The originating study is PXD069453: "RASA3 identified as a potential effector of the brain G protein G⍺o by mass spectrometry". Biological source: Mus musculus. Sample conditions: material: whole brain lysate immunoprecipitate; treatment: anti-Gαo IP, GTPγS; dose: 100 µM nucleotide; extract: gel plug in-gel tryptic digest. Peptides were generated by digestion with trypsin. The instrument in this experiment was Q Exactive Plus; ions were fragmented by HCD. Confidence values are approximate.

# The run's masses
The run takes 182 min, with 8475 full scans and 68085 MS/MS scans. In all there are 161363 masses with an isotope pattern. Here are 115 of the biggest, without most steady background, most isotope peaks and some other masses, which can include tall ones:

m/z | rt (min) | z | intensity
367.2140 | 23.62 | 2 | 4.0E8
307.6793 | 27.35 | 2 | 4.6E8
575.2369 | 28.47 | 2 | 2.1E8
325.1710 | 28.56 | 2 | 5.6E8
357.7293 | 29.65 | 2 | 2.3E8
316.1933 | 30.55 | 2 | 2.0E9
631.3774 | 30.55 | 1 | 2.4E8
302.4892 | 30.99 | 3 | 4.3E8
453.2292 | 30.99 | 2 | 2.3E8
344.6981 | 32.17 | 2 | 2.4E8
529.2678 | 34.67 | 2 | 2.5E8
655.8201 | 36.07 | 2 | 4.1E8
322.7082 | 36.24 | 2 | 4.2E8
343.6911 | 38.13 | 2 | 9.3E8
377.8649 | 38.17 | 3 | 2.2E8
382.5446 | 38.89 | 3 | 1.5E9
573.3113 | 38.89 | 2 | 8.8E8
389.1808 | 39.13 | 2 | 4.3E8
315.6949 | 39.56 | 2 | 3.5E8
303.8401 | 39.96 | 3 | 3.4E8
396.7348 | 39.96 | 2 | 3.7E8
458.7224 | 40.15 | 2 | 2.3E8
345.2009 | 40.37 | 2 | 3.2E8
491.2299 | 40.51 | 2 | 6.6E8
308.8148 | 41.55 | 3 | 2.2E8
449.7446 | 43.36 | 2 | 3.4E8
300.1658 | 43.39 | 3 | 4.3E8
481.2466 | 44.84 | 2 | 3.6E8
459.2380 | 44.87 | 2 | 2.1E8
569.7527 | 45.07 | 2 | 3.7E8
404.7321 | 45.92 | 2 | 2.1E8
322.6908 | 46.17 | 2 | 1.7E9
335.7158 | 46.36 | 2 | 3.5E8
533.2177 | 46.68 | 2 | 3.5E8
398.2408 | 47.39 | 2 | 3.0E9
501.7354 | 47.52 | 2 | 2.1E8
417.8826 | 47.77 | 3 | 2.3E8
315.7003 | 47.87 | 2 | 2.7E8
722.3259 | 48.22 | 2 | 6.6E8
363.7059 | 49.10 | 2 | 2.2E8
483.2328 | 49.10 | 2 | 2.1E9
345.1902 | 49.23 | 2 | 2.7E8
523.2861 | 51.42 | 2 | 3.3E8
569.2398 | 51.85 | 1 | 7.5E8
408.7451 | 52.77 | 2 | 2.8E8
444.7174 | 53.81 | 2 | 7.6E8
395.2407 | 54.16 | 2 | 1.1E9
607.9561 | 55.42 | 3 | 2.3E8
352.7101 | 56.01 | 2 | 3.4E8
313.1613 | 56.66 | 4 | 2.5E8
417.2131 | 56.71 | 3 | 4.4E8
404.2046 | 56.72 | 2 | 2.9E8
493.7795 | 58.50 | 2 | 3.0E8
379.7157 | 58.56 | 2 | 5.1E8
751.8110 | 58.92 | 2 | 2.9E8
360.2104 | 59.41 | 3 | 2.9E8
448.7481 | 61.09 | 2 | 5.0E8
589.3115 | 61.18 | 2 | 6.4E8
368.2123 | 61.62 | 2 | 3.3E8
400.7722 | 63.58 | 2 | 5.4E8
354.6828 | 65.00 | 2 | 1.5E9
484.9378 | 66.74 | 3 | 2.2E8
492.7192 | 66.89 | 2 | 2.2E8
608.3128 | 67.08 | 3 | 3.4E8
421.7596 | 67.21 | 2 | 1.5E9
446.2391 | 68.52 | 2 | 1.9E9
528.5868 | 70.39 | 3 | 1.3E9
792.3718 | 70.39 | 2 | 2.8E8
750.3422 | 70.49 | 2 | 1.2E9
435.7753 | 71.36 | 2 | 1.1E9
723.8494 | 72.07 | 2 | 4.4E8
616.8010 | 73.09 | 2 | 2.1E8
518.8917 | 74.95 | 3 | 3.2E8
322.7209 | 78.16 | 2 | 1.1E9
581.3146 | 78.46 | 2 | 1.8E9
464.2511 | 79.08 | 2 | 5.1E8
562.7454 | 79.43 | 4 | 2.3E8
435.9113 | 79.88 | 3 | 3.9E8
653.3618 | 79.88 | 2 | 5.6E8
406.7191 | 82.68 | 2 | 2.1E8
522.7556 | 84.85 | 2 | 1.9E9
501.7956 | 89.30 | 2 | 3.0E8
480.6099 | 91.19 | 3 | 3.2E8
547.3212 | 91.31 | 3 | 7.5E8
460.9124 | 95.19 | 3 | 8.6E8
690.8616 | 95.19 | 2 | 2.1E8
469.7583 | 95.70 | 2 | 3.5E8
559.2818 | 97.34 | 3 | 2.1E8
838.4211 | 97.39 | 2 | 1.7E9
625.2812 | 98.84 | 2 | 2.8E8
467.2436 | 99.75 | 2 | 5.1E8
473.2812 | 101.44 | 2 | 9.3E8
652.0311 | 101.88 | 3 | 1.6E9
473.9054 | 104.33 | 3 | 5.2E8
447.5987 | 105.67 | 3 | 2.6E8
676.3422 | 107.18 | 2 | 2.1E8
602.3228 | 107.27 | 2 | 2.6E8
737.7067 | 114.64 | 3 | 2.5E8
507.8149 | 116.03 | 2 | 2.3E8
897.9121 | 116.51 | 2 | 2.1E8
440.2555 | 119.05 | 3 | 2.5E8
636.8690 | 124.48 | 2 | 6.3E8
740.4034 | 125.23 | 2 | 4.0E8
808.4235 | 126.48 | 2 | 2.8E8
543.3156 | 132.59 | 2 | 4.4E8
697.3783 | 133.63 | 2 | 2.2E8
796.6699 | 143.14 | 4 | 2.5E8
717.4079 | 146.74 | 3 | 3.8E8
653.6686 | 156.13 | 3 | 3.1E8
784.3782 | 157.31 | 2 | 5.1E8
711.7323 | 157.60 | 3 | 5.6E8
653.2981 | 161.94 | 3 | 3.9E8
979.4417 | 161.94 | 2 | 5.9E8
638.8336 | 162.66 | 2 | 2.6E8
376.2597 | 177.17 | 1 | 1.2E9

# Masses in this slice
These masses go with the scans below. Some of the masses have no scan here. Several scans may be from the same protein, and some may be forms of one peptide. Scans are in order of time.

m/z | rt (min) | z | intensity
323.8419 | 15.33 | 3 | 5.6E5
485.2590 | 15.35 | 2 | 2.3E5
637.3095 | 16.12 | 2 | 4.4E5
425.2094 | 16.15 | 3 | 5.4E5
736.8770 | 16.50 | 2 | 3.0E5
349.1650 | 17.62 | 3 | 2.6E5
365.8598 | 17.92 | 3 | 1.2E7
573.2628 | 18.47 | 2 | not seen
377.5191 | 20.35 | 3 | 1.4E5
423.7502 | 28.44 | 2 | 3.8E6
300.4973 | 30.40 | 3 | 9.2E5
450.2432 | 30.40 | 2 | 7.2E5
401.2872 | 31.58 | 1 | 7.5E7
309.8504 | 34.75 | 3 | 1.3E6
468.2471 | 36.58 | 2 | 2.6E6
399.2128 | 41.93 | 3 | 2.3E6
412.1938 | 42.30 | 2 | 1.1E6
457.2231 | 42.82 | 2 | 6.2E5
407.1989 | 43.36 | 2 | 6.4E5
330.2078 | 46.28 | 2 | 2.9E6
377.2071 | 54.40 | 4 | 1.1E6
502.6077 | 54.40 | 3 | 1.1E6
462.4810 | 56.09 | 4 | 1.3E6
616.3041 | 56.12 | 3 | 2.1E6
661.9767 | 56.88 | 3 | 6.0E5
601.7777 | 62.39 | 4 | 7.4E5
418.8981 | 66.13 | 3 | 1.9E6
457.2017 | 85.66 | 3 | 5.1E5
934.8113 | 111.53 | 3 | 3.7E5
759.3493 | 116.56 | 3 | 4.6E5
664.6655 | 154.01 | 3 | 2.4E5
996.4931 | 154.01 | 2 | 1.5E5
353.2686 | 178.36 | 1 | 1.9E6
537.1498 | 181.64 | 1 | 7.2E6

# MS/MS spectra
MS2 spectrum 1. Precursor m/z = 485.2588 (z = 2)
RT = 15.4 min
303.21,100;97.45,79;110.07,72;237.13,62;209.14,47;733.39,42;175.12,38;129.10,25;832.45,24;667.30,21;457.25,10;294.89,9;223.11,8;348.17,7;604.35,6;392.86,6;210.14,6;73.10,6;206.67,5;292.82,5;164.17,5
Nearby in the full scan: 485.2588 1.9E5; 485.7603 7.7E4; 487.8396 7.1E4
Explained peaks: y1+ +R = 175.12 | y2+ +K = 303.21 | y5+ +SVD = 604.35 | y6+ +E = 733.39 | y7+ +V = 832.45 | b2+ +HV = 237.13 | a2+ = 209.14 | immonium H = 110.07
Top candidate: HVESVDKR
Confidence in the match: firm, 99%
Also possible: none found

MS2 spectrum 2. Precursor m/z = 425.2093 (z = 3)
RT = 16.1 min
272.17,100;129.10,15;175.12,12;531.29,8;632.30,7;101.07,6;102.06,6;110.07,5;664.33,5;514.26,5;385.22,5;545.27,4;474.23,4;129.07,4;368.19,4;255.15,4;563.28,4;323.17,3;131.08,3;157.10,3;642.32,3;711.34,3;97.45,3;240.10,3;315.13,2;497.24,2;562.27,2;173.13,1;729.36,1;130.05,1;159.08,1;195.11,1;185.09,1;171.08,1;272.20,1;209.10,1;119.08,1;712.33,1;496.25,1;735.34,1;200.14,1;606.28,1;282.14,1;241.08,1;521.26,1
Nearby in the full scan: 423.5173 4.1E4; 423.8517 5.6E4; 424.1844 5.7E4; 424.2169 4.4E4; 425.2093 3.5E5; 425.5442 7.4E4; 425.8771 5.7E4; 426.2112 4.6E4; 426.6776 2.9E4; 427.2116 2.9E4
Explained peaks: y1+ +R = 175.12 | y2+ +P = 272.17 | y4+ +SD = 474.23 | y5+ +A = 545.27 | y6+ +S = 632.30 | b2+ +KA = 200.14 | b4+ +GQ = 385.22 | b5+ +E = 514.26 | b6+ +Q = 642.32 | b7+ +S = 729.36 | y2-NH3+ = 255.15 | b4-NH3+ = 368.19 | b5-H2O+ = 496.25 | b5-NH3+ = 497.24 | b7-H2O+ = 711.34 | b7-NH3+ = 712.33 | int. AG = 129.07 | int. SA-CO = 131.08 | int. SA = 159.08 | int. GQE = 315.13 | immonium Q = 101.07 | immonium E = 102.06
Top candidate: KAGQEQSASDPR
Confidence in the match: firm, 99%
Also possible: none found

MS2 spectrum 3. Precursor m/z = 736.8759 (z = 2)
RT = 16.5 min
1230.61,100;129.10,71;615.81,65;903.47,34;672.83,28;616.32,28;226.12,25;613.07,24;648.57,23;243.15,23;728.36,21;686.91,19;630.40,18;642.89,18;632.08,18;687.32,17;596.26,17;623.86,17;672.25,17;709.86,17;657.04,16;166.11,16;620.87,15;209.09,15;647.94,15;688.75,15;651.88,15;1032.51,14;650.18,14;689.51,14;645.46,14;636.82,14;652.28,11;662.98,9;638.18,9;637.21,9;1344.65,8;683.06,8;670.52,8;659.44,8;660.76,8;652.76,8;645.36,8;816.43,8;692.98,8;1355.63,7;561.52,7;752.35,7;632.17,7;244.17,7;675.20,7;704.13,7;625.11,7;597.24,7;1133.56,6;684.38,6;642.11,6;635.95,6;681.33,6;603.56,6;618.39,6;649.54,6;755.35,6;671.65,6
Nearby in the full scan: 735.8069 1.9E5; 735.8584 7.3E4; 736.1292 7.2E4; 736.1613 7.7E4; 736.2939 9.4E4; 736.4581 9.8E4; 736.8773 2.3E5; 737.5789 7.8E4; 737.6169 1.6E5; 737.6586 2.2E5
Explained peaks: y2+ +PK = 244.17 | y8+ = 816.43 | y9+ +S = 903.47 | y10+ +E = 1032.51 | y11+ +T = 1133.56 | y12+ +P = 1230.61 | y12++ = 615.81 | y13+ +N = 1344.65 | y13++ = 672.83 | b2+ +KN = 243.15 | y1-H2O+ = 129.10 | b2-NH3+ = 226.12 | parent-NH3++ = 728.36
Top candidate: KNPTESSGNTGRPK
Confidence in the match: firm, 99%
Also possible: none found

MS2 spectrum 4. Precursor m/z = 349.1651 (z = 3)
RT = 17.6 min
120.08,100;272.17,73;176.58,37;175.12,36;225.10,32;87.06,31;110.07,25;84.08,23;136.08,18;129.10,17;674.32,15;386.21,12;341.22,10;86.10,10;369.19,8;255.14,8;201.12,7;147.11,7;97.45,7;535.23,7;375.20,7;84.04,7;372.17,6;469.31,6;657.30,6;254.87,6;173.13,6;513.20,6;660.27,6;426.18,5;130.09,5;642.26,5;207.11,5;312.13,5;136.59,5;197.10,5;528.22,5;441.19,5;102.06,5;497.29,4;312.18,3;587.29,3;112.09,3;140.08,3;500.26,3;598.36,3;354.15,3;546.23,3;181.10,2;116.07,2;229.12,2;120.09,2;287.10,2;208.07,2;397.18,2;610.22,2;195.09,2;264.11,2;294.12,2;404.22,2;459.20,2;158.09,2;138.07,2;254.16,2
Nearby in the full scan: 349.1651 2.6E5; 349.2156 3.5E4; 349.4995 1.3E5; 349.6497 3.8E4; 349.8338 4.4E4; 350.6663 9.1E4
Explained peaks: y1+ +R = 175.12 | y2+ +P = 272.17 | y2++ = 136.59 | y3+ +N = 386.21 | y4+ +N = 500.26 | y5+ +S = 587.29 | y6+ +S = 674.32 | b3+ +FSH = 372.17 | b4+ +S = 459.20 | b5+ +S = 546.23 | b6+ +N = 660.27 | y1-NH3+ = 158.09 | y2-H2O+ = 254.16 | y2-NH3+ = 255.14 | y3-NH3+ = 369.19 | y6-NH3+ = 657.30 | b3-H2O+ = 354.15 | b5-H2O+ = 528.22 | b6-H2O+ = 642.26 | a2+ = 207.11 | int. SH-CO = 197.10 | int. SH = 225.10 | int. SHS-H2O = 294.12 | int. SHS = 312.13 | int. HSSN = 426.18 | immonium N = 87.06 | immonium H = 110.07 | immonium R-NH3 = 112.09 | immonium F = 120.08
Top candidate: FSHSSNNPR
Confidence in the match: firm, 99%
Also possible: none found

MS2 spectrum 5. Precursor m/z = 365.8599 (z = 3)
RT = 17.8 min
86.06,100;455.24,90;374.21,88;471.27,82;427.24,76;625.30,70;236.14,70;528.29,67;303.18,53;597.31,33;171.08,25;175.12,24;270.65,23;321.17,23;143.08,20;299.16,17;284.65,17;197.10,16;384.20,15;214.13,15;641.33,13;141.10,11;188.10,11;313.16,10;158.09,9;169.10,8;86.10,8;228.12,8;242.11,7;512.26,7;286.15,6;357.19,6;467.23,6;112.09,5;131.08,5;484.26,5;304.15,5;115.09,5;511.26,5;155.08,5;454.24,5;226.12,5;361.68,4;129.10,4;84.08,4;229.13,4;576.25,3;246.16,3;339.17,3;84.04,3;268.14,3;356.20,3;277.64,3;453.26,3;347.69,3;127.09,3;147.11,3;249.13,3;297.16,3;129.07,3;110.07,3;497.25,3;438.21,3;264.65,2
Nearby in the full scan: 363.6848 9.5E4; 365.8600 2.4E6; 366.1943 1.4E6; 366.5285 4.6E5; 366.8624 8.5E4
Explained peaks: y1+ +R = 175.12 | y2+ +Q = 303.18 | y3+ +A = 374.21 | y4+ +P = 471.27 | y4++ = 236.14 | y5+ +G = 528.29 | y5++ = 264.65 | b5+ = 511.26 | b6++ +G = 284.65 | b7+ +G = 625.30 | b7++ = 313.16 | b8++ +P = 361.68 | y1-NH3+ = 158.09 | y2-NH3+ = 286.15 | y3-H2O+ = 356.20 | y3-NH3+ = 357.19 | y4-H2O+ = 453.26 | y4-NH3+ = 454.24 | b7-H2O++ = 304.15 | a7+ = 597.31 | int. AA-CO = 115.09 | int. GP-CO = 127.09 | int. AG = 129.07 | int. PA-CO = 141.10 | int. AA = 143.08 | int. GP = 155.08 | int. PA = 169.10 | int. GPA = 226.12 | int. PAQ = 297.16 | immonium Q-NH3 = 84.04 | immonium R-NH3 = 112.09
Top candidate: RPDAAGGPAQR
Confidence in the match: fair, 75%
Also possible: none found

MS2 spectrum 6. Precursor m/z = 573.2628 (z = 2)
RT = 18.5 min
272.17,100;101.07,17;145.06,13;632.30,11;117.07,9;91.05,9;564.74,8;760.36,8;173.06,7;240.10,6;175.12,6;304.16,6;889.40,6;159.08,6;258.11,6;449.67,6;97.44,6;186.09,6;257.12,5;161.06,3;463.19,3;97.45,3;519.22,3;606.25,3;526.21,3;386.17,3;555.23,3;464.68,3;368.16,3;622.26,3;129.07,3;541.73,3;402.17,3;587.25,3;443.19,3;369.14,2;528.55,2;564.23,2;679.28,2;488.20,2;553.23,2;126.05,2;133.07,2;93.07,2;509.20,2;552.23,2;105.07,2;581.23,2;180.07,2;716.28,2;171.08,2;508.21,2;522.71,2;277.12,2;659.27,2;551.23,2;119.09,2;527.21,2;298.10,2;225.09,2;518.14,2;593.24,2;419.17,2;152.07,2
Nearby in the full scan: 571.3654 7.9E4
Compared with scan 2, this peptide measures about 128.10 Da lighter. The peaks in common include scan 2's y1+, y2+ and y6+. Moved by the same mass: scan 2's b4+ to 257.12 (b3+ here), b5+ to 386.17 (b4+ here).
Explained peaks: y1+ +R = 175.12 | y2+ +P = 272.17 | y6+ = 632.30 | y7+ +Q = 760.36 | y8+ +E = 889.40 | b2+ +AG = 129.07 | b3+ +Q = 257.12 | b4+ +E = 386.17 | b3-NH3+ = 240.10 | b4-H2O+ = 368.16 | b4-NH3+ = 369.14 | a2+ = 101.07 | parent-NH3++ = 564.74 | int. GQ = 186.09 | int. QE = 258.11 | int. GQEQ = 443.19
Top candidate: AGQEQSASDPR
Confidence in the match: firm, 99%
Also possible: none found

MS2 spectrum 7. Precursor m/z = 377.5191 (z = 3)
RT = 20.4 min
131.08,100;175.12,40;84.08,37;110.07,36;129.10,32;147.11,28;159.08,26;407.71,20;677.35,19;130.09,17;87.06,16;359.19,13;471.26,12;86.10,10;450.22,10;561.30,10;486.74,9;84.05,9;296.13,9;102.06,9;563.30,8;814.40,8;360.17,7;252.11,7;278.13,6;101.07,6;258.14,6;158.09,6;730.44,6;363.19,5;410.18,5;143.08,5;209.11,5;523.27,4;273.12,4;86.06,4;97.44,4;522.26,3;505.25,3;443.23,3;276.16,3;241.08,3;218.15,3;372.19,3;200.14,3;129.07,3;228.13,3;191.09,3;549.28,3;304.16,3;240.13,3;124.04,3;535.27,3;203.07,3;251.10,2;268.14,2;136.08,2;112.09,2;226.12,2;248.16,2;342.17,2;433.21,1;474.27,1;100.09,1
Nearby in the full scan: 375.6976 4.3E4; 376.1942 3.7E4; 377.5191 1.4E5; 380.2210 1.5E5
Explained peaks: y1+ +K = 147.11 | y2+ +E = 276.16 | y3+ +S = 363.19 | y4+ +S = 450.22 | y5+ +L = 563.30 | y6+ +N = 677.35 | y7+ +H = 814.40 | y7++ = 407.71 | y8++ +A = 443.23 | y9++ +S = 486.74 | y10++ +A = 522.26 | b2+ +SA = 159.08 | y1-H2O+ = 129.10 | y1-NH3+ = 130.09 | y2-H2O+ = 258.14 | a2+ = 131.08 | int. NL-CO = 200.14 | int. AH = 209.11 | int. NL = 228.13 | int. HN = 252.11 | int. SAH-H2O = 278.13 | int. SAH = 296.13 | int. SAHN = 410.18 | immonium E-H2O = 84.05 | immonium K-NH3 = 84.08 | immonium L/I = 86.10 | immonium N = 87.06 | immonium E = 102.06 | immonium H = 110.07
Top candidate: SASAHNLSSEK
Confidence in the match: firm, 99%
Also possible: none found

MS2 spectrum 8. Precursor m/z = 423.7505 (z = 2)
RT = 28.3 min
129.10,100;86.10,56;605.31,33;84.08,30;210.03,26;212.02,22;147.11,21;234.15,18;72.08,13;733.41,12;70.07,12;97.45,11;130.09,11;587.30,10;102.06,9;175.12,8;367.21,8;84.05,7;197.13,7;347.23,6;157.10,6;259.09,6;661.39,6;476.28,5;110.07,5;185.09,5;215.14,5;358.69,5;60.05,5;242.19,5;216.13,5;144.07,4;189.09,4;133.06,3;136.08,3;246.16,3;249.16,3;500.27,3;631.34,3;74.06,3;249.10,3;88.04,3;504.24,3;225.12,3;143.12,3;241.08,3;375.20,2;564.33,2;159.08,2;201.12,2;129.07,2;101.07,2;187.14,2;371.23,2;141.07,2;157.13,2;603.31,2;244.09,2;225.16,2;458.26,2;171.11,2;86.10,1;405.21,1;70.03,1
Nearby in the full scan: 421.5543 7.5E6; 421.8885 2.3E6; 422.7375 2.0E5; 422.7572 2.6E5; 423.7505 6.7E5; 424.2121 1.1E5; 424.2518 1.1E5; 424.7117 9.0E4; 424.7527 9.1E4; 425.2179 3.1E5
Explained peaks: y1+ +K = 147.11 | y2+ +S = 234.15 | y3+ +I = 347.23 | y4+ +E = 476.28 | y5+ +E = 605.31 | y6+ +K = 733.41 | y6++ = 367.21 | b2+ +LK = 242.19 | b3+ +E = 371.23 | b4+ +E = 500.27 | y1-H2O+ = 129.10 | y1-NH3+ = 130.09 | y2-H2O+ = 216.13 | y4-H2O+ = 458.26 | y5-H2O+ = 587.30 | y6-NH3++ = 358.69 | b2-NH3+ = 225.16 | immonium S = 60.05 | immonium E-H2O = 84.05 | immonium K-NH3 = 84.08 | immonium L/I = 86.10 | immonium E = 102.06
Top candidate: LKEEISK
Confidence in the match: good, 90%
Also possible: none found

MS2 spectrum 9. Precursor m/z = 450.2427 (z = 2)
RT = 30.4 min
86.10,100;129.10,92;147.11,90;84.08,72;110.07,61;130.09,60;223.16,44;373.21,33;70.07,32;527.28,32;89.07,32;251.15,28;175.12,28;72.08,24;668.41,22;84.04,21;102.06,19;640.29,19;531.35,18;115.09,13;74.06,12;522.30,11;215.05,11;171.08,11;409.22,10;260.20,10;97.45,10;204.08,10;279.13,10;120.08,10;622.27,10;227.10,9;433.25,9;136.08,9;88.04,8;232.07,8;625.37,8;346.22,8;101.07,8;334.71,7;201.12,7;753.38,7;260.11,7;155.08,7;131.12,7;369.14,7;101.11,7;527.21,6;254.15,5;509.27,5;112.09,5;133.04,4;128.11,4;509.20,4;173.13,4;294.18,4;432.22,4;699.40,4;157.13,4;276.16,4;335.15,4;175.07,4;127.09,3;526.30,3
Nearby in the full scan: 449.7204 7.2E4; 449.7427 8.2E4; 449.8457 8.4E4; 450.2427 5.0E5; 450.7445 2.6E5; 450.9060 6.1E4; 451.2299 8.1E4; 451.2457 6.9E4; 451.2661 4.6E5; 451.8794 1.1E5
Explained peaks: y1+ +K = 147.11 | y2+ +I = 260.20 | y5+ +GTL = 531.35 | y6+ +H = 668.41 | y6++ = 334.71 | b2+ +AC[Carbamidomethyl] = 232.07 | b3+ +H = 369.14 | b5+ +GT = 527.21 | b6+ +L = 640.29 | b7+ +I = 753.38 | y1-H2O+ = 129.10 | y1-NH3+ = 130.09 | b5-H2O+ = 509.20 | b6-H2O+ = 622.27 | a2+ = 204.08 | int. HGTL = 409.22 | immonium T = 74.06 | immonium K-NH3 = 84.08 | immonium L/I = 86.10 | immonium K = 101.11 | immonium H = 110.07 | immonium C(cam) = 133.04
Top candidate: AC[Carbamidomethyl]HGTLIK
Confidence in the match: firm, 99%
Also possible: none found

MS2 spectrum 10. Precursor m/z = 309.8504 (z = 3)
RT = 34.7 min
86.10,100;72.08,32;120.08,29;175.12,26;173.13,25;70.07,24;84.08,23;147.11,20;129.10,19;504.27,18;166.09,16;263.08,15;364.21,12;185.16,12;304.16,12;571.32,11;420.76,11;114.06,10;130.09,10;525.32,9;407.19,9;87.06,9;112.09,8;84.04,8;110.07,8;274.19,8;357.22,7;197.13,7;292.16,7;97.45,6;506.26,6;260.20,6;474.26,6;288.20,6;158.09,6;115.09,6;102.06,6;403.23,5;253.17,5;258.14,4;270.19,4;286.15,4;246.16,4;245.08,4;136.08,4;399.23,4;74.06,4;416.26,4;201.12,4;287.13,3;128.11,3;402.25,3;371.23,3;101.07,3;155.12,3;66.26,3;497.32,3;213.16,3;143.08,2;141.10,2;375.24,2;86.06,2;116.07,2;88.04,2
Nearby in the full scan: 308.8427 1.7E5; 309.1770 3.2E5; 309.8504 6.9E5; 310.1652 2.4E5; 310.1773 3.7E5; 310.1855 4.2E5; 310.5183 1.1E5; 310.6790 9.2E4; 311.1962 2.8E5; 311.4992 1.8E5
Explained peaks: y1+ +R = 175.12 | y2+ +E = 304.16 | y3+ +V = 403.23 | y4+ +A = 474.26 | y5+ +P = 571.32 | y6++ +R = 364.21 | y7++ +L = 420.76 | b2+ +SL = 201.12 | b3+ +R = 357.22 | b5+ +PA = 525.32 | y1-NH3+ = 158.09 | y2-H2O+ = 286.15 | y2-NH3+ = 287.13 | a2+ = 173.13 | a5+ = 497.32 | int. LR = 270.19 | immonium P = 70.07 | immonium V = 72.08 | immonium E-H2O = 84.04 | immonium L/I = 86.10 | immonium E = 102.06 | immonium R-NH3 = 112.09
Top candidate: SLRPAVER
Confidence in the match: firm, 99%
Also possible: none found

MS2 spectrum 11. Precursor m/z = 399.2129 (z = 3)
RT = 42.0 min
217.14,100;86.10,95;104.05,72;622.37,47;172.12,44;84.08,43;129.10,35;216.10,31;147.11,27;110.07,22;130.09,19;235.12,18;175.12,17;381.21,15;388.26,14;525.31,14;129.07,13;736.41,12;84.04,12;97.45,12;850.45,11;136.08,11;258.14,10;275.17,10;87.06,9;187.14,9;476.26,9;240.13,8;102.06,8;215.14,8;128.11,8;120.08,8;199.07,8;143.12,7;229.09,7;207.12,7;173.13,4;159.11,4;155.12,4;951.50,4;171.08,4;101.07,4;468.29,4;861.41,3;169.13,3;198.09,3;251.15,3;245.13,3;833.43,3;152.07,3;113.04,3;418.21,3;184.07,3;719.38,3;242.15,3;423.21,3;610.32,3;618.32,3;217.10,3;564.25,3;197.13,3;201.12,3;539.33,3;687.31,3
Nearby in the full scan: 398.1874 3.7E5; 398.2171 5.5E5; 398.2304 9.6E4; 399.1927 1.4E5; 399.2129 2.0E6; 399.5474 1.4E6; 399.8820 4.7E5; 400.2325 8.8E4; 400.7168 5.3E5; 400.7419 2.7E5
Explained peaks: y1+ +K = 147.11 | y2+ +Q = 275.17 | y3+ +L = 388.26 | y4+ +H = 525.31 | y5+ +P = 622.37 | y6+ +N = 736.41 | y7+ +N = 850.45 | y8+ +T = 951.50 | y8++ = 476.26 | b2+ +MI = 245.13 | y1-H2O+ = 129.10 | y1-NH3+ = 130.09 | y2-NH3+ = 258.14 | y6-NH3+ = 719.38 | a2+ = 217.14 | int. IT-CO = 187.14 | int. IT-H2O = 197.13 | int. TN-H2O = 198.09 | int. PH-CO = 207.12 | int. IT = 215.14 | int. TN = 216.10 | int. NN = 229.09 | int. PH = 235.12 | int. LQ = 242.15 | int. HL = 251.15 | immonium Q-NH3 = 84.04 | immonium K-NH3 = 84.08 | immonium L/I = 86.10 | immonium N = 87.06 | immonium Q = 101.07 | immonium M = 104.05 | immonium H = 110.07
Top candidate: MITNNPHLQK
Confidence in the match: firm, 99%
Also possible: none found

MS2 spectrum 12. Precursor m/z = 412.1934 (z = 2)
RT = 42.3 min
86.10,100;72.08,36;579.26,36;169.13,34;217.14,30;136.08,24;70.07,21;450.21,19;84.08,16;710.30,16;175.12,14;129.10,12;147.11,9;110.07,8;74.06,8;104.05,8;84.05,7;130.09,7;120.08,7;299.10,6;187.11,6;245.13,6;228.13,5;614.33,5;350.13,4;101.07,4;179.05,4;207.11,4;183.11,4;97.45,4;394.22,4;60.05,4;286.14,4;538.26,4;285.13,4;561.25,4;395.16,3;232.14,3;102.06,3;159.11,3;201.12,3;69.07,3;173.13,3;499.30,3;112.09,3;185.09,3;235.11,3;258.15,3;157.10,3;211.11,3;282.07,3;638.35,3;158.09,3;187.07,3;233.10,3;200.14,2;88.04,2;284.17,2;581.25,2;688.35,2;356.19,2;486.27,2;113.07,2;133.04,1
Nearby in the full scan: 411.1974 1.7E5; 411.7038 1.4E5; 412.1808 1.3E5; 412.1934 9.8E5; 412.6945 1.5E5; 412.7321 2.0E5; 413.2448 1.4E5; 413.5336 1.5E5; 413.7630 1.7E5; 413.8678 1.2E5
Explained peaks: y1+ +R = 175.12 | y4+ +GMS = 450.21 | y5+ +E = 579.26 | y6+ +M = 710.30 | b2+ +IM = 245.13 | y1-NH3+ = 158.09 | y5-H2O+ = 561.25 | a2+ = 217.14 | int. EG = 187.07 | immonium S = 60.05 | immonium E-H2O = 84.05 | immonium L/I = 86.10 | immonium E = 102.06 | immonium M = 104.05 | immonium R-NH3 = 112.09
Top candidate: IMEGMSR
Confidence in the match: firm, 98%
Also possible: none found

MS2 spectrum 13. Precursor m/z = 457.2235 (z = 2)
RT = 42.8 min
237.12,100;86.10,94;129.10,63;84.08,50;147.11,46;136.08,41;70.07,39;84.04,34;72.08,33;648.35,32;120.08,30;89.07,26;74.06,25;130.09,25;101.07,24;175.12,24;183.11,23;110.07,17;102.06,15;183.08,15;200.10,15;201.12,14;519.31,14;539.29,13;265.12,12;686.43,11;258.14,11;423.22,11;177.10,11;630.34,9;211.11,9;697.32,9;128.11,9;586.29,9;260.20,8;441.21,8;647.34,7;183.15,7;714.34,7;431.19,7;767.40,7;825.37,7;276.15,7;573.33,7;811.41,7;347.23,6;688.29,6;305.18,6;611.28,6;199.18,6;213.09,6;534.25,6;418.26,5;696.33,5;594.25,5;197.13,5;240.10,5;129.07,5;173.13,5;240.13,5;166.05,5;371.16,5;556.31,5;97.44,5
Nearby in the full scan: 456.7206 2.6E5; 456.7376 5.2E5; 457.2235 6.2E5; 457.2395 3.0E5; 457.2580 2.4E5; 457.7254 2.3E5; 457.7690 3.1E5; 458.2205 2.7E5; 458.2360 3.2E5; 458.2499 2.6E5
Explained peaks: y1+ +K = 147.11 | y2+ +E = 276.15 | y3+ +F = 423.22 | y4+ +Y = 586.29 | y5+ +Q = 714.34 | b2+ +AQ = 200.10 | y1-H2O+ = 129.10 | y1-NH3+ = 130.09 | y2-H2O+ = 258.14 | y5-H2O+ = 696.33 | y5-NH3+ = 697.32 | y6-NH3+ = 825.37 | b2-NH3+ = 183.08 | immonium E-H2O = 84.04 | immonium K-NH3 = 84.08 | immonium Q = 101.07 | immonium E = 102.06 | immonium F = 120.08 | immonium Y = 136.08
Top candidate: AQQYFEK
Confidence in the match: firm, 99%
Also possible: none found

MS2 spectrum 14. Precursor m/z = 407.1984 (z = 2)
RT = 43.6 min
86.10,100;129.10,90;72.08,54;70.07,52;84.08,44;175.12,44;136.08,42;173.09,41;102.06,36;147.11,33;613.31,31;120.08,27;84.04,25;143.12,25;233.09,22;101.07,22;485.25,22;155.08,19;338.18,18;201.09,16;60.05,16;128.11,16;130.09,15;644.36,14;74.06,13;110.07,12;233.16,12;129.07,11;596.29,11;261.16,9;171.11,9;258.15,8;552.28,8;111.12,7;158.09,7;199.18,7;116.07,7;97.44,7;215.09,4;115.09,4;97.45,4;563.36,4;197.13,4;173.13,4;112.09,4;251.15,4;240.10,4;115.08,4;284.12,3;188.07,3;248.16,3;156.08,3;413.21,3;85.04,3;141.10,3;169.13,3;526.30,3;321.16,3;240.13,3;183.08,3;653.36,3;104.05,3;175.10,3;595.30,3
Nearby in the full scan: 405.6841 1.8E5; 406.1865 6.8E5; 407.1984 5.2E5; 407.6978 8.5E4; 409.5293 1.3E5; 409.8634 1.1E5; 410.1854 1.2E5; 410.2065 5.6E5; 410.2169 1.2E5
Explained peaks: no assignments
Top candidate: no reliable match

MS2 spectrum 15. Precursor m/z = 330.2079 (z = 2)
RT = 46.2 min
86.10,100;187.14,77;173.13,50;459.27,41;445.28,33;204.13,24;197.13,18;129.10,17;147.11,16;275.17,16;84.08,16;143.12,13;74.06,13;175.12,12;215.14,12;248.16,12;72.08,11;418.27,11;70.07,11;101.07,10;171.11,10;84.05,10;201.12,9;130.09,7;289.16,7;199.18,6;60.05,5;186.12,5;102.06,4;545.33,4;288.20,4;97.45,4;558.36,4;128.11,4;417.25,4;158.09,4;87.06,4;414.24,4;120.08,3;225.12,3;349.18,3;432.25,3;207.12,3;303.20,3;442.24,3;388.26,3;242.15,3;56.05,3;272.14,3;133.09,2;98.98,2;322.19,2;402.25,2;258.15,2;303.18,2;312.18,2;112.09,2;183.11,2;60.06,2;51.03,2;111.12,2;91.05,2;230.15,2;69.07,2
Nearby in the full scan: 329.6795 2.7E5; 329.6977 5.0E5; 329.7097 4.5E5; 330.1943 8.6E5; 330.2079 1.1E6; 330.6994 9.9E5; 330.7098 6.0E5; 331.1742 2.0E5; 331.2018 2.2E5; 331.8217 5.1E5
Explained peaks: y1+ +K = 147.11 | y2+ +G = 204.13 | y3+ +A = 275.17 | y4+ +L = 388.26 | y5+ +G = 445.28 | y6+ +L = 558.36 | b2+ +TL = 215.14 | y1-H2O+ = 129.10 | y1-NH3+ = 130.09 | y2-H2O+ = 186.12 | y3-NH3+ = 258.15 | b2-H2O+ = 197.13 | a1+ = 74.06 | a2+ = 187.14 | int. LG-CO = 143.12 | int. LG = 171.11 | int. GLA = 242.15 | immonium K-NH3 = 84.08 | immonium L/I = 86.10
Top candidate: TLGLAGK
Confidence in the match: firm, 99%
Also possible: none found

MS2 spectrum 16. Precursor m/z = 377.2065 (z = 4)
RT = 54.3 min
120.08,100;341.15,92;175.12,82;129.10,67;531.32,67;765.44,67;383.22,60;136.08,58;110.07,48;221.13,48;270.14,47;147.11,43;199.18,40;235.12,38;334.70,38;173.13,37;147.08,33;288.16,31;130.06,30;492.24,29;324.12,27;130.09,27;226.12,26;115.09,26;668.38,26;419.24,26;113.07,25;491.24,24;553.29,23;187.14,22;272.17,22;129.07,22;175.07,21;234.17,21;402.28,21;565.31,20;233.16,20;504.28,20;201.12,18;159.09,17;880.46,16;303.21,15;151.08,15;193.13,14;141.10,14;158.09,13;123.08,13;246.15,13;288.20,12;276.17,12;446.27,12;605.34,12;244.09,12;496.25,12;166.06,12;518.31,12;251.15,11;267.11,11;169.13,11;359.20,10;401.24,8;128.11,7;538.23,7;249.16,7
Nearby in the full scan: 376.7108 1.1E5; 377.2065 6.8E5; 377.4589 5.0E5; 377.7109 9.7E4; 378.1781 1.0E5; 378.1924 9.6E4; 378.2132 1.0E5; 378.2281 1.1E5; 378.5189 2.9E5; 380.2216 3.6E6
Explained peaks: y1+ +R = 175.12 | y2+ +K = 303.21 | y3+ +V = 402.28 | y4+ +E = 531.32 | y5+ +H = 668.38 | y5++ = 334.70 | y6+ +P = 765.44 | y6++ = 383.22 | y7+ +D = 880.46 | y9++ +PQ = 553.29 | b2+ +SS = 175.07 | b3+ +I = 288.16 | b4+ +I = 401.24 | y1-NH3+ = 158.09 | y3-NH3++ = 193.13 | y8-NH3++ = 496.25 | b3-H2O+ = 270.14 | a2+ = 147.08 | int. PQD = 341.15 | immonium H = 110.07
Top candidate: SSIIPQDPHEVKR
Confidence in the match: firm, 99%
Also possible: none found

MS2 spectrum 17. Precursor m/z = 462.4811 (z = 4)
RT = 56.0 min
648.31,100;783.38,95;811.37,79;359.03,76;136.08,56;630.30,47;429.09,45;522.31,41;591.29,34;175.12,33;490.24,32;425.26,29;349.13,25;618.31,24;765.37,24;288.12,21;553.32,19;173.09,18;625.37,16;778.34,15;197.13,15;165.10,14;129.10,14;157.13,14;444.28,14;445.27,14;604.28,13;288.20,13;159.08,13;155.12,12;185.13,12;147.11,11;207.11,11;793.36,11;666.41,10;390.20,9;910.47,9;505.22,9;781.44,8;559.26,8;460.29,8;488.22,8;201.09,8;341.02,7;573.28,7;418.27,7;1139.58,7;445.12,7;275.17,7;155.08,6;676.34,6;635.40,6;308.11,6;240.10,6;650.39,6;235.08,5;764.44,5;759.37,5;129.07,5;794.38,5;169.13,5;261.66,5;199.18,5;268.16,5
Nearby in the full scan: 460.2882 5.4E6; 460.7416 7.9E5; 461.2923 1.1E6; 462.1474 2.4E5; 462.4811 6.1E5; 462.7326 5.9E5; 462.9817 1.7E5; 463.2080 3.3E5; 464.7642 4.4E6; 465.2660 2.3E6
Explained peaks: y1+ +R = 175.12 | y2+ +L = 288.20 | y3+ +H = 425.26 | y4+ +Q = 553.32 | y5+ +L = 666.41 | y6+ +D = 781.44 | y7+ +E = 910.47 | y9+ +TQ = 1139.58 | b2+ +IA = 185.13 | a2+ = 157.13
Top candidate: IAEQEHTQEDLQHLR
Confidence in the match: firm, 99%
Also possible: none found
Probably mixed in: TGELPHLR [z=2] - b2+ = 159.08 | b3+ = 288.12 | y4+ = 522.31 | y5+ = 635.40 | y6+ = 764.44

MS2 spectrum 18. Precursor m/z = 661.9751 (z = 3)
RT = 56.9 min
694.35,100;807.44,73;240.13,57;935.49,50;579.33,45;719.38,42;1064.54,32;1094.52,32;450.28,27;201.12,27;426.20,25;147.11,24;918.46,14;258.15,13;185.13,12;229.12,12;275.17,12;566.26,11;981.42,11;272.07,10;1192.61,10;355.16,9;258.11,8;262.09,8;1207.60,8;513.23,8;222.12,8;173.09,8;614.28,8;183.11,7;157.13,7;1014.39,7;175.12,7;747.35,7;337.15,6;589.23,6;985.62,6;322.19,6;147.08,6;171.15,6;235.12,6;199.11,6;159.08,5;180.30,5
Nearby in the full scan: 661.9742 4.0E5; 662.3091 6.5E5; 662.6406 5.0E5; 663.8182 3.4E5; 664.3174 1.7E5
Explained peaks: y1+ +K = 147.11 | y3+ +FR = 450.28 | y4+ +E = 579.33 | y5+ +D = 694.35 | y6+ +L = 807.44 | y7+ +Q = 935.49 | y8+ +E = 1064.54 | y9+ +Q = 1192.61 | b2+ +EK = 258.15 | y7-NH3+ = 918.46 | b2-H2O+ = 240.13 | b3-H2O+ = 355.16 | b4-H2O+ = 426.20 | b5-H2O+ = 513.23 | b6-H2O+ = 614.28 | int. AS = 159.08 | int. LD-CO = 201.12 | int. LD = 229.12 | int. TC[Carbamidomethyl] = 262.09
Top candidate: EKDASTC[Carbamidomethyl]QEQLDEFRK
Confidence in the match: firm, 99%
Also possible: none found

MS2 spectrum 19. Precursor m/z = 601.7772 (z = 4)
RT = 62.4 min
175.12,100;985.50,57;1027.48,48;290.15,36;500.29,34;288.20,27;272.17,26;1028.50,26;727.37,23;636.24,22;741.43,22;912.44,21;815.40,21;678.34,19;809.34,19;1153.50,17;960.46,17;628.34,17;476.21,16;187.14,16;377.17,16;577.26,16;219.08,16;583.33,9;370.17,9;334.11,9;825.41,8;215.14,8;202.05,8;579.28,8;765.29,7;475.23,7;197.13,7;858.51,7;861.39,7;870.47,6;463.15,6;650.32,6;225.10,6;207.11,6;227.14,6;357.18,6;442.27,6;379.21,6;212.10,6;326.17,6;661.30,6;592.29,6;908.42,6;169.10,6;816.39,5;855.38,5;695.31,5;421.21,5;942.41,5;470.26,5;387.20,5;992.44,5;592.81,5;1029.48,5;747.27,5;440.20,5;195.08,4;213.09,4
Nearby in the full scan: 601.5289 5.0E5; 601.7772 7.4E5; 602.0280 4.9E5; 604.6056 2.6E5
Explained peaks: y1+ +R = 175.12 | y2+ +P = 272.17 | y5+ +MEE = 661.30 | y7+ +GH = 855.38 | y8+ +S = 942.41 | y10+ +PN = 1153.50 | y10++ = 577.26 | b6+ = 695.31 | b7+ +N = 809.34 | b8+ +V = 908.42 | b4-H2O+ = 475.23 | b4-NH3+ = 476.21
Top candidate: KYSNSDNVETIPNSGHMEEPR
Confidence in the match: good, 90%
Also possible: none found

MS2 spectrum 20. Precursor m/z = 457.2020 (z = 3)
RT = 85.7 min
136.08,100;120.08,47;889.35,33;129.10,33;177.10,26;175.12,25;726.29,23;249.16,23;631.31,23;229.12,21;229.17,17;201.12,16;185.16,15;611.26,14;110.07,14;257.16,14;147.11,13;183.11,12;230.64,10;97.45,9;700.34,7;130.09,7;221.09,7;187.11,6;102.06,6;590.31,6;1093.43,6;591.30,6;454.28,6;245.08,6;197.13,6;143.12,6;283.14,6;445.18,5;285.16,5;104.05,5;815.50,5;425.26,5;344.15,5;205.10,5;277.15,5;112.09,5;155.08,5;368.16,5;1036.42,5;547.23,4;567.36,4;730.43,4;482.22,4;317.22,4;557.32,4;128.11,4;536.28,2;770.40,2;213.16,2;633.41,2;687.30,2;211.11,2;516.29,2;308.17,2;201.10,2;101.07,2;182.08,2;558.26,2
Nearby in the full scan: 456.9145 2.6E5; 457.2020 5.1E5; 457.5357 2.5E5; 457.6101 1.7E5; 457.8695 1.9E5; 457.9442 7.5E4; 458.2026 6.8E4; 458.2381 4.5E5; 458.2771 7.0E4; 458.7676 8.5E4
Explained peaks: y1+ +K = 147.11 | y10++ = 547.23 | y11++ +Q = 611.26 | b9+ = 1036.42 | b10+ +G = 1093.43 | y1-H2O+ = 129.10 | y1-NH3+ = 130.09 | immonium Q = 101.07 | immonium E = 102.06 | immonium F = 120.08
Top candidate: FQTEDDAQTGEK isolated at M+1
Confidence in the match: tentative, 50%
Also possible: none found

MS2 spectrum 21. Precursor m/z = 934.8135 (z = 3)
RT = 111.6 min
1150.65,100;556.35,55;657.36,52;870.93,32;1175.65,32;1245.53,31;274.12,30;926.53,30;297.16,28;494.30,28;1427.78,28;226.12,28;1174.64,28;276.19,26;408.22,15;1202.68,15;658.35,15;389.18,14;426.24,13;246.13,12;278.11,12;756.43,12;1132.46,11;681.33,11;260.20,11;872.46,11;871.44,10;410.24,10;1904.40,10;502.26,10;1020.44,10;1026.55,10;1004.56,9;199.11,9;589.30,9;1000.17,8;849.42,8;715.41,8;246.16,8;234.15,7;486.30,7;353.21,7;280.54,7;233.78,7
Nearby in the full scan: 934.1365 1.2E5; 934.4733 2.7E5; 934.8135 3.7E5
Explained peaks: no assignments
Top candidate: no reliable match

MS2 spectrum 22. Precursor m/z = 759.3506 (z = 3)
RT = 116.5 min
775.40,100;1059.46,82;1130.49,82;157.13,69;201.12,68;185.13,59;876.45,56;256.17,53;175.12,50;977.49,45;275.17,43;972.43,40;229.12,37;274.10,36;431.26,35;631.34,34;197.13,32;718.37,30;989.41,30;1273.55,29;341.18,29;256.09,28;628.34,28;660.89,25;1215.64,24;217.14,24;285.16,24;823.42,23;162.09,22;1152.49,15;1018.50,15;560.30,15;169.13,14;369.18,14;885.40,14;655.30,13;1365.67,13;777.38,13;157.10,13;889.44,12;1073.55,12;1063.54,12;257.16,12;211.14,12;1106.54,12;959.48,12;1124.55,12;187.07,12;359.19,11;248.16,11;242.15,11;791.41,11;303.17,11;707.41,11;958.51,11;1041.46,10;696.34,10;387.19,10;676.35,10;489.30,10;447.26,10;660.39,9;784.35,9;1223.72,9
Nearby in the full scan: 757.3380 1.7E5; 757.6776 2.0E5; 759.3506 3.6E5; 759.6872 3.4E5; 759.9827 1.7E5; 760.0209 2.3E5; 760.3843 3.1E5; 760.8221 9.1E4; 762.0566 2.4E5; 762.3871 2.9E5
Explained peaks: y4+ = 431.26 | y5+ +E = 560.30 | y6+ +A = 631.34 | y7+ +S = 718.37 | y8+ +G = 775.40 | y9+ +T = 876.45 | y10+ +T = 977.49 | y11+ +F = 1124.55 | b2+ +AL = 185.13 | b3+ +A = 256.17 | b9+ = 989.41 | b10+ +Y = 1152.49 | y10-H2O+ = 959.48 | y11-H2O+ = 1106.54 | a2+ = 157.13 | int. GNI = 285.16 | int. ALDS = 387.19
Top candidate: ALALDSC[Carbamidomethyl]EEYFTTGSAEGNIK
Confidence in the match: firm, 99%
Also possible: none found

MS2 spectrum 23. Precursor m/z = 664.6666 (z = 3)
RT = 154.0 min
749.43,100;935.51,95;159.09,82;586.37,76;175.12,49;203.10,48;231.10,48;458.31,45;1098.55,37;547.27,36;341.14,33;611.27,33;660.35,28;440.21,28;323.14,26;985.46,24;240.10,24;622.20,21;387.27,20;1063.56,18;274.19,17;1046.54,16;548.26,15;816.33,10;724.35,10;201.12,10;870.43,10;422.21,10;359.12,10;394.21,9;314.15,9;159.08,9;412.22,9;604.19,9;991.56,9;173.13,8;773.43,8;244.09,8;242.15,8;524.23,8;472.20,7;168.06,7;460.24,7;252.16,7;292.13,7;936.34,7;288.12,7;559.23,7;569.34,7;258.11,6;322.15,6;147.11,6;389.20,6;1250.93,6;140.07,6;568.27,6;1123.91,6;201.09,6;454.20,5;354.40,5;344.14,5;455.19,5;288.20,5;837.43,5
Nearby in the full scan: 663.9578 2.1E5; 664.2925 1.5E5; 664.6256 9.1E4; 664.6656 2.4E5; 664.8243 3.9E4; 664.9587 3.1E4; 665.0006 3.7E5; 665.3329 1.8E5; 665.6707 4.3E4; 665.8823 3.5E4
Explained peaks: y1+ +R = 175.12 | y2+ +V = 274.19 | y3+ +L = 387.27 | y4+ +A = 458.31 | y5+ +Q = 586.37 | y6+ +Y = 749.43 | y7+ +W = 935.51 | y8+ +Q = 1063.56 | b2+ +EQ = 258.11 | b7+ = 816.33 | y5-NH3+ = 569.34 | y8-NH3+ = 1046.54 | b2-H2O+ = 240.10 | b3-H2O+ = 341.14 | b4-H2O+ = 440.21 | b5-H2O+ = 568.27 | int. TV-CO = 173.13 | int. TV = 201.12 | int. LQ = 242.15 | int. QD = 244.09 | int. YQ = 292.13 | int. DDL = 344.14 | int. QDD = 359.12 | int. QDDL = 472.20 | immonium W = 159.09
Top candidate: EQTVQDDLQWYQALVR
Confidence in the match: firm, 99%
Also possible: none found
Probably mixed in: M[Oxidation]EDTEPFSAELLSAM[Oxidation]MR [z=3] - y4+ = 524.23 | b5+ = 622.20 | y6+ = 724.35 | y7+ = 837.43

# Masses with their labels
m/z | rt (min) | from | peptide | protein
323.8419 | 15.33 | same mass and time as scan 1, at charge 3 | HVESVDKR | Scrib
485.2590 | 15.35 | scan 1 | HVESVDKR | Scrib
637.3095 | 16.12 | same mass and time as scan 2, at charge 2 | KAGQEQSASDPR | Dmxl2
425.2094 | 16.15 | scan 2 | KAGQEQSASDPR | Dmxl2
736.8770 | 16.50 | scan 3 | KNPTESSGNTGRPK | Gpr158
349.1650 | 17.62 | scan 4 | FSHSSNNPR | Gpr158
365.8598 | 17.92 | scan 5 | RPDAAGGPAQR (uncertain) | -
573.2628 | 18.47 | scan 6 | AGQEQSASDPR | Dmxl2
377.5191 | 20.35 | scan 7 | SASAHNLSSEK | Gpr158
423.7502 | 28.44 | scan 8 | LKEEISK | -
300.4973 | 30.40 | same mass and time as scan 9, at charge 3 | AC[Carbamidomethyl]HGTLIK | Macf1
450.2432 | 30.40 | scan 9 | AC[Carbamidomethyl]HGTLIK | Macf1
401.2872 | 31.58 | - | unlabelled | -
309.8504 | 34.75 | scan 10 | SLRPAVER | Macf1
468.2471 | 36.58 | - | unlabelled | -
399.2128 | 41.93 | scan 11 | MITNNPHLQK | Gpr158
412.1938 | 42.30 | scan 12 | IMEGMSR | Tanc2
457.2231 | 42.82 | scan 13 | AQQYFEK | Fnbp1
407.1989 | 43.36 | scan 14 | unlabelled | -
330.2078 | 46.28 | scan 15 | TLGLAGK | Gpr158
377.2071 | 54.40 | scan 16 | SSIIPQDPHEVKR | Dmxl2
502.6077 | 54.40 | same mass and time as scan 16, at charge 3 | SSIIPQDPHEVKR | Dmxl2
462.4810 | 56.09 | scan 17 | IAEQEHTQEDLQHLR | Macf1
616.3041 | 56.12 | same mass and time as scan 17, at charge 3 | IAEQEHTQEDLQHLR | Macf1
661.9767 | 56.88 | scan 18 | EKDASTC[Carbamidomethyl]QEQLDEFRK | Macf1
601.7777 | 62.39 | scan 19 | KYSNSDNVETIPNSGHMEEPR | Gpr158
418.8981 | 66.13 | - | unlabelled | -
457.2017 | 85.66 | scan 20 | FQTEDDAQTGEK isolated at M+1 (only a guess) | Scrib, if the peptide is right
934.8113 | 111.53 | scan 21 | unlabelled | -
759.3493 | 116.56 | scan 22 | ALALDSC[Carbamidomethyl]EEYFTTGSAEGNIK | Dmxl2
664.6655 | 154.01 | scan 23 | EQTVQDDLQWYQALVR | Gpr158
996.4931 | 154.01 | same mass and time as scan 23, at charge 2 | EQTVQDDLQWYQALVR | Gpr158
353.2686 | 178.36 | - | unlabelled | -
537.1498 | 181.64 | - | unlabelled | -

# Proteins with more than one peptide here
- Scans 2, 6, 16 and 22: 4 peptides of DmX-like protein 2 (Dmxl2, Q8BPN8). These scans cover residues 205-217, 2002-2013 and 2943-2963 of its 3032 residues.
- Scans 3, 4, 7, 11, 15, 19 and 23: 7 peptides of Metabotropic glycine receptor (Gpr158, Q8C419). These scans cover residues 147-162, 667-675, 733-742, 790-803, 879-889, 913-919 and 942-962 of its 1200 residues.
- Scans 9, 10, 17 and 18: 4 peptides of Microtubule-actin cross-linking factor 1, isoforms 1/2/3/4 (Macf1, Q9QXZ0). These scans cover residues 418-425, 1091-1105, 1282-1289 and 4281-4296 of its 7354 residues.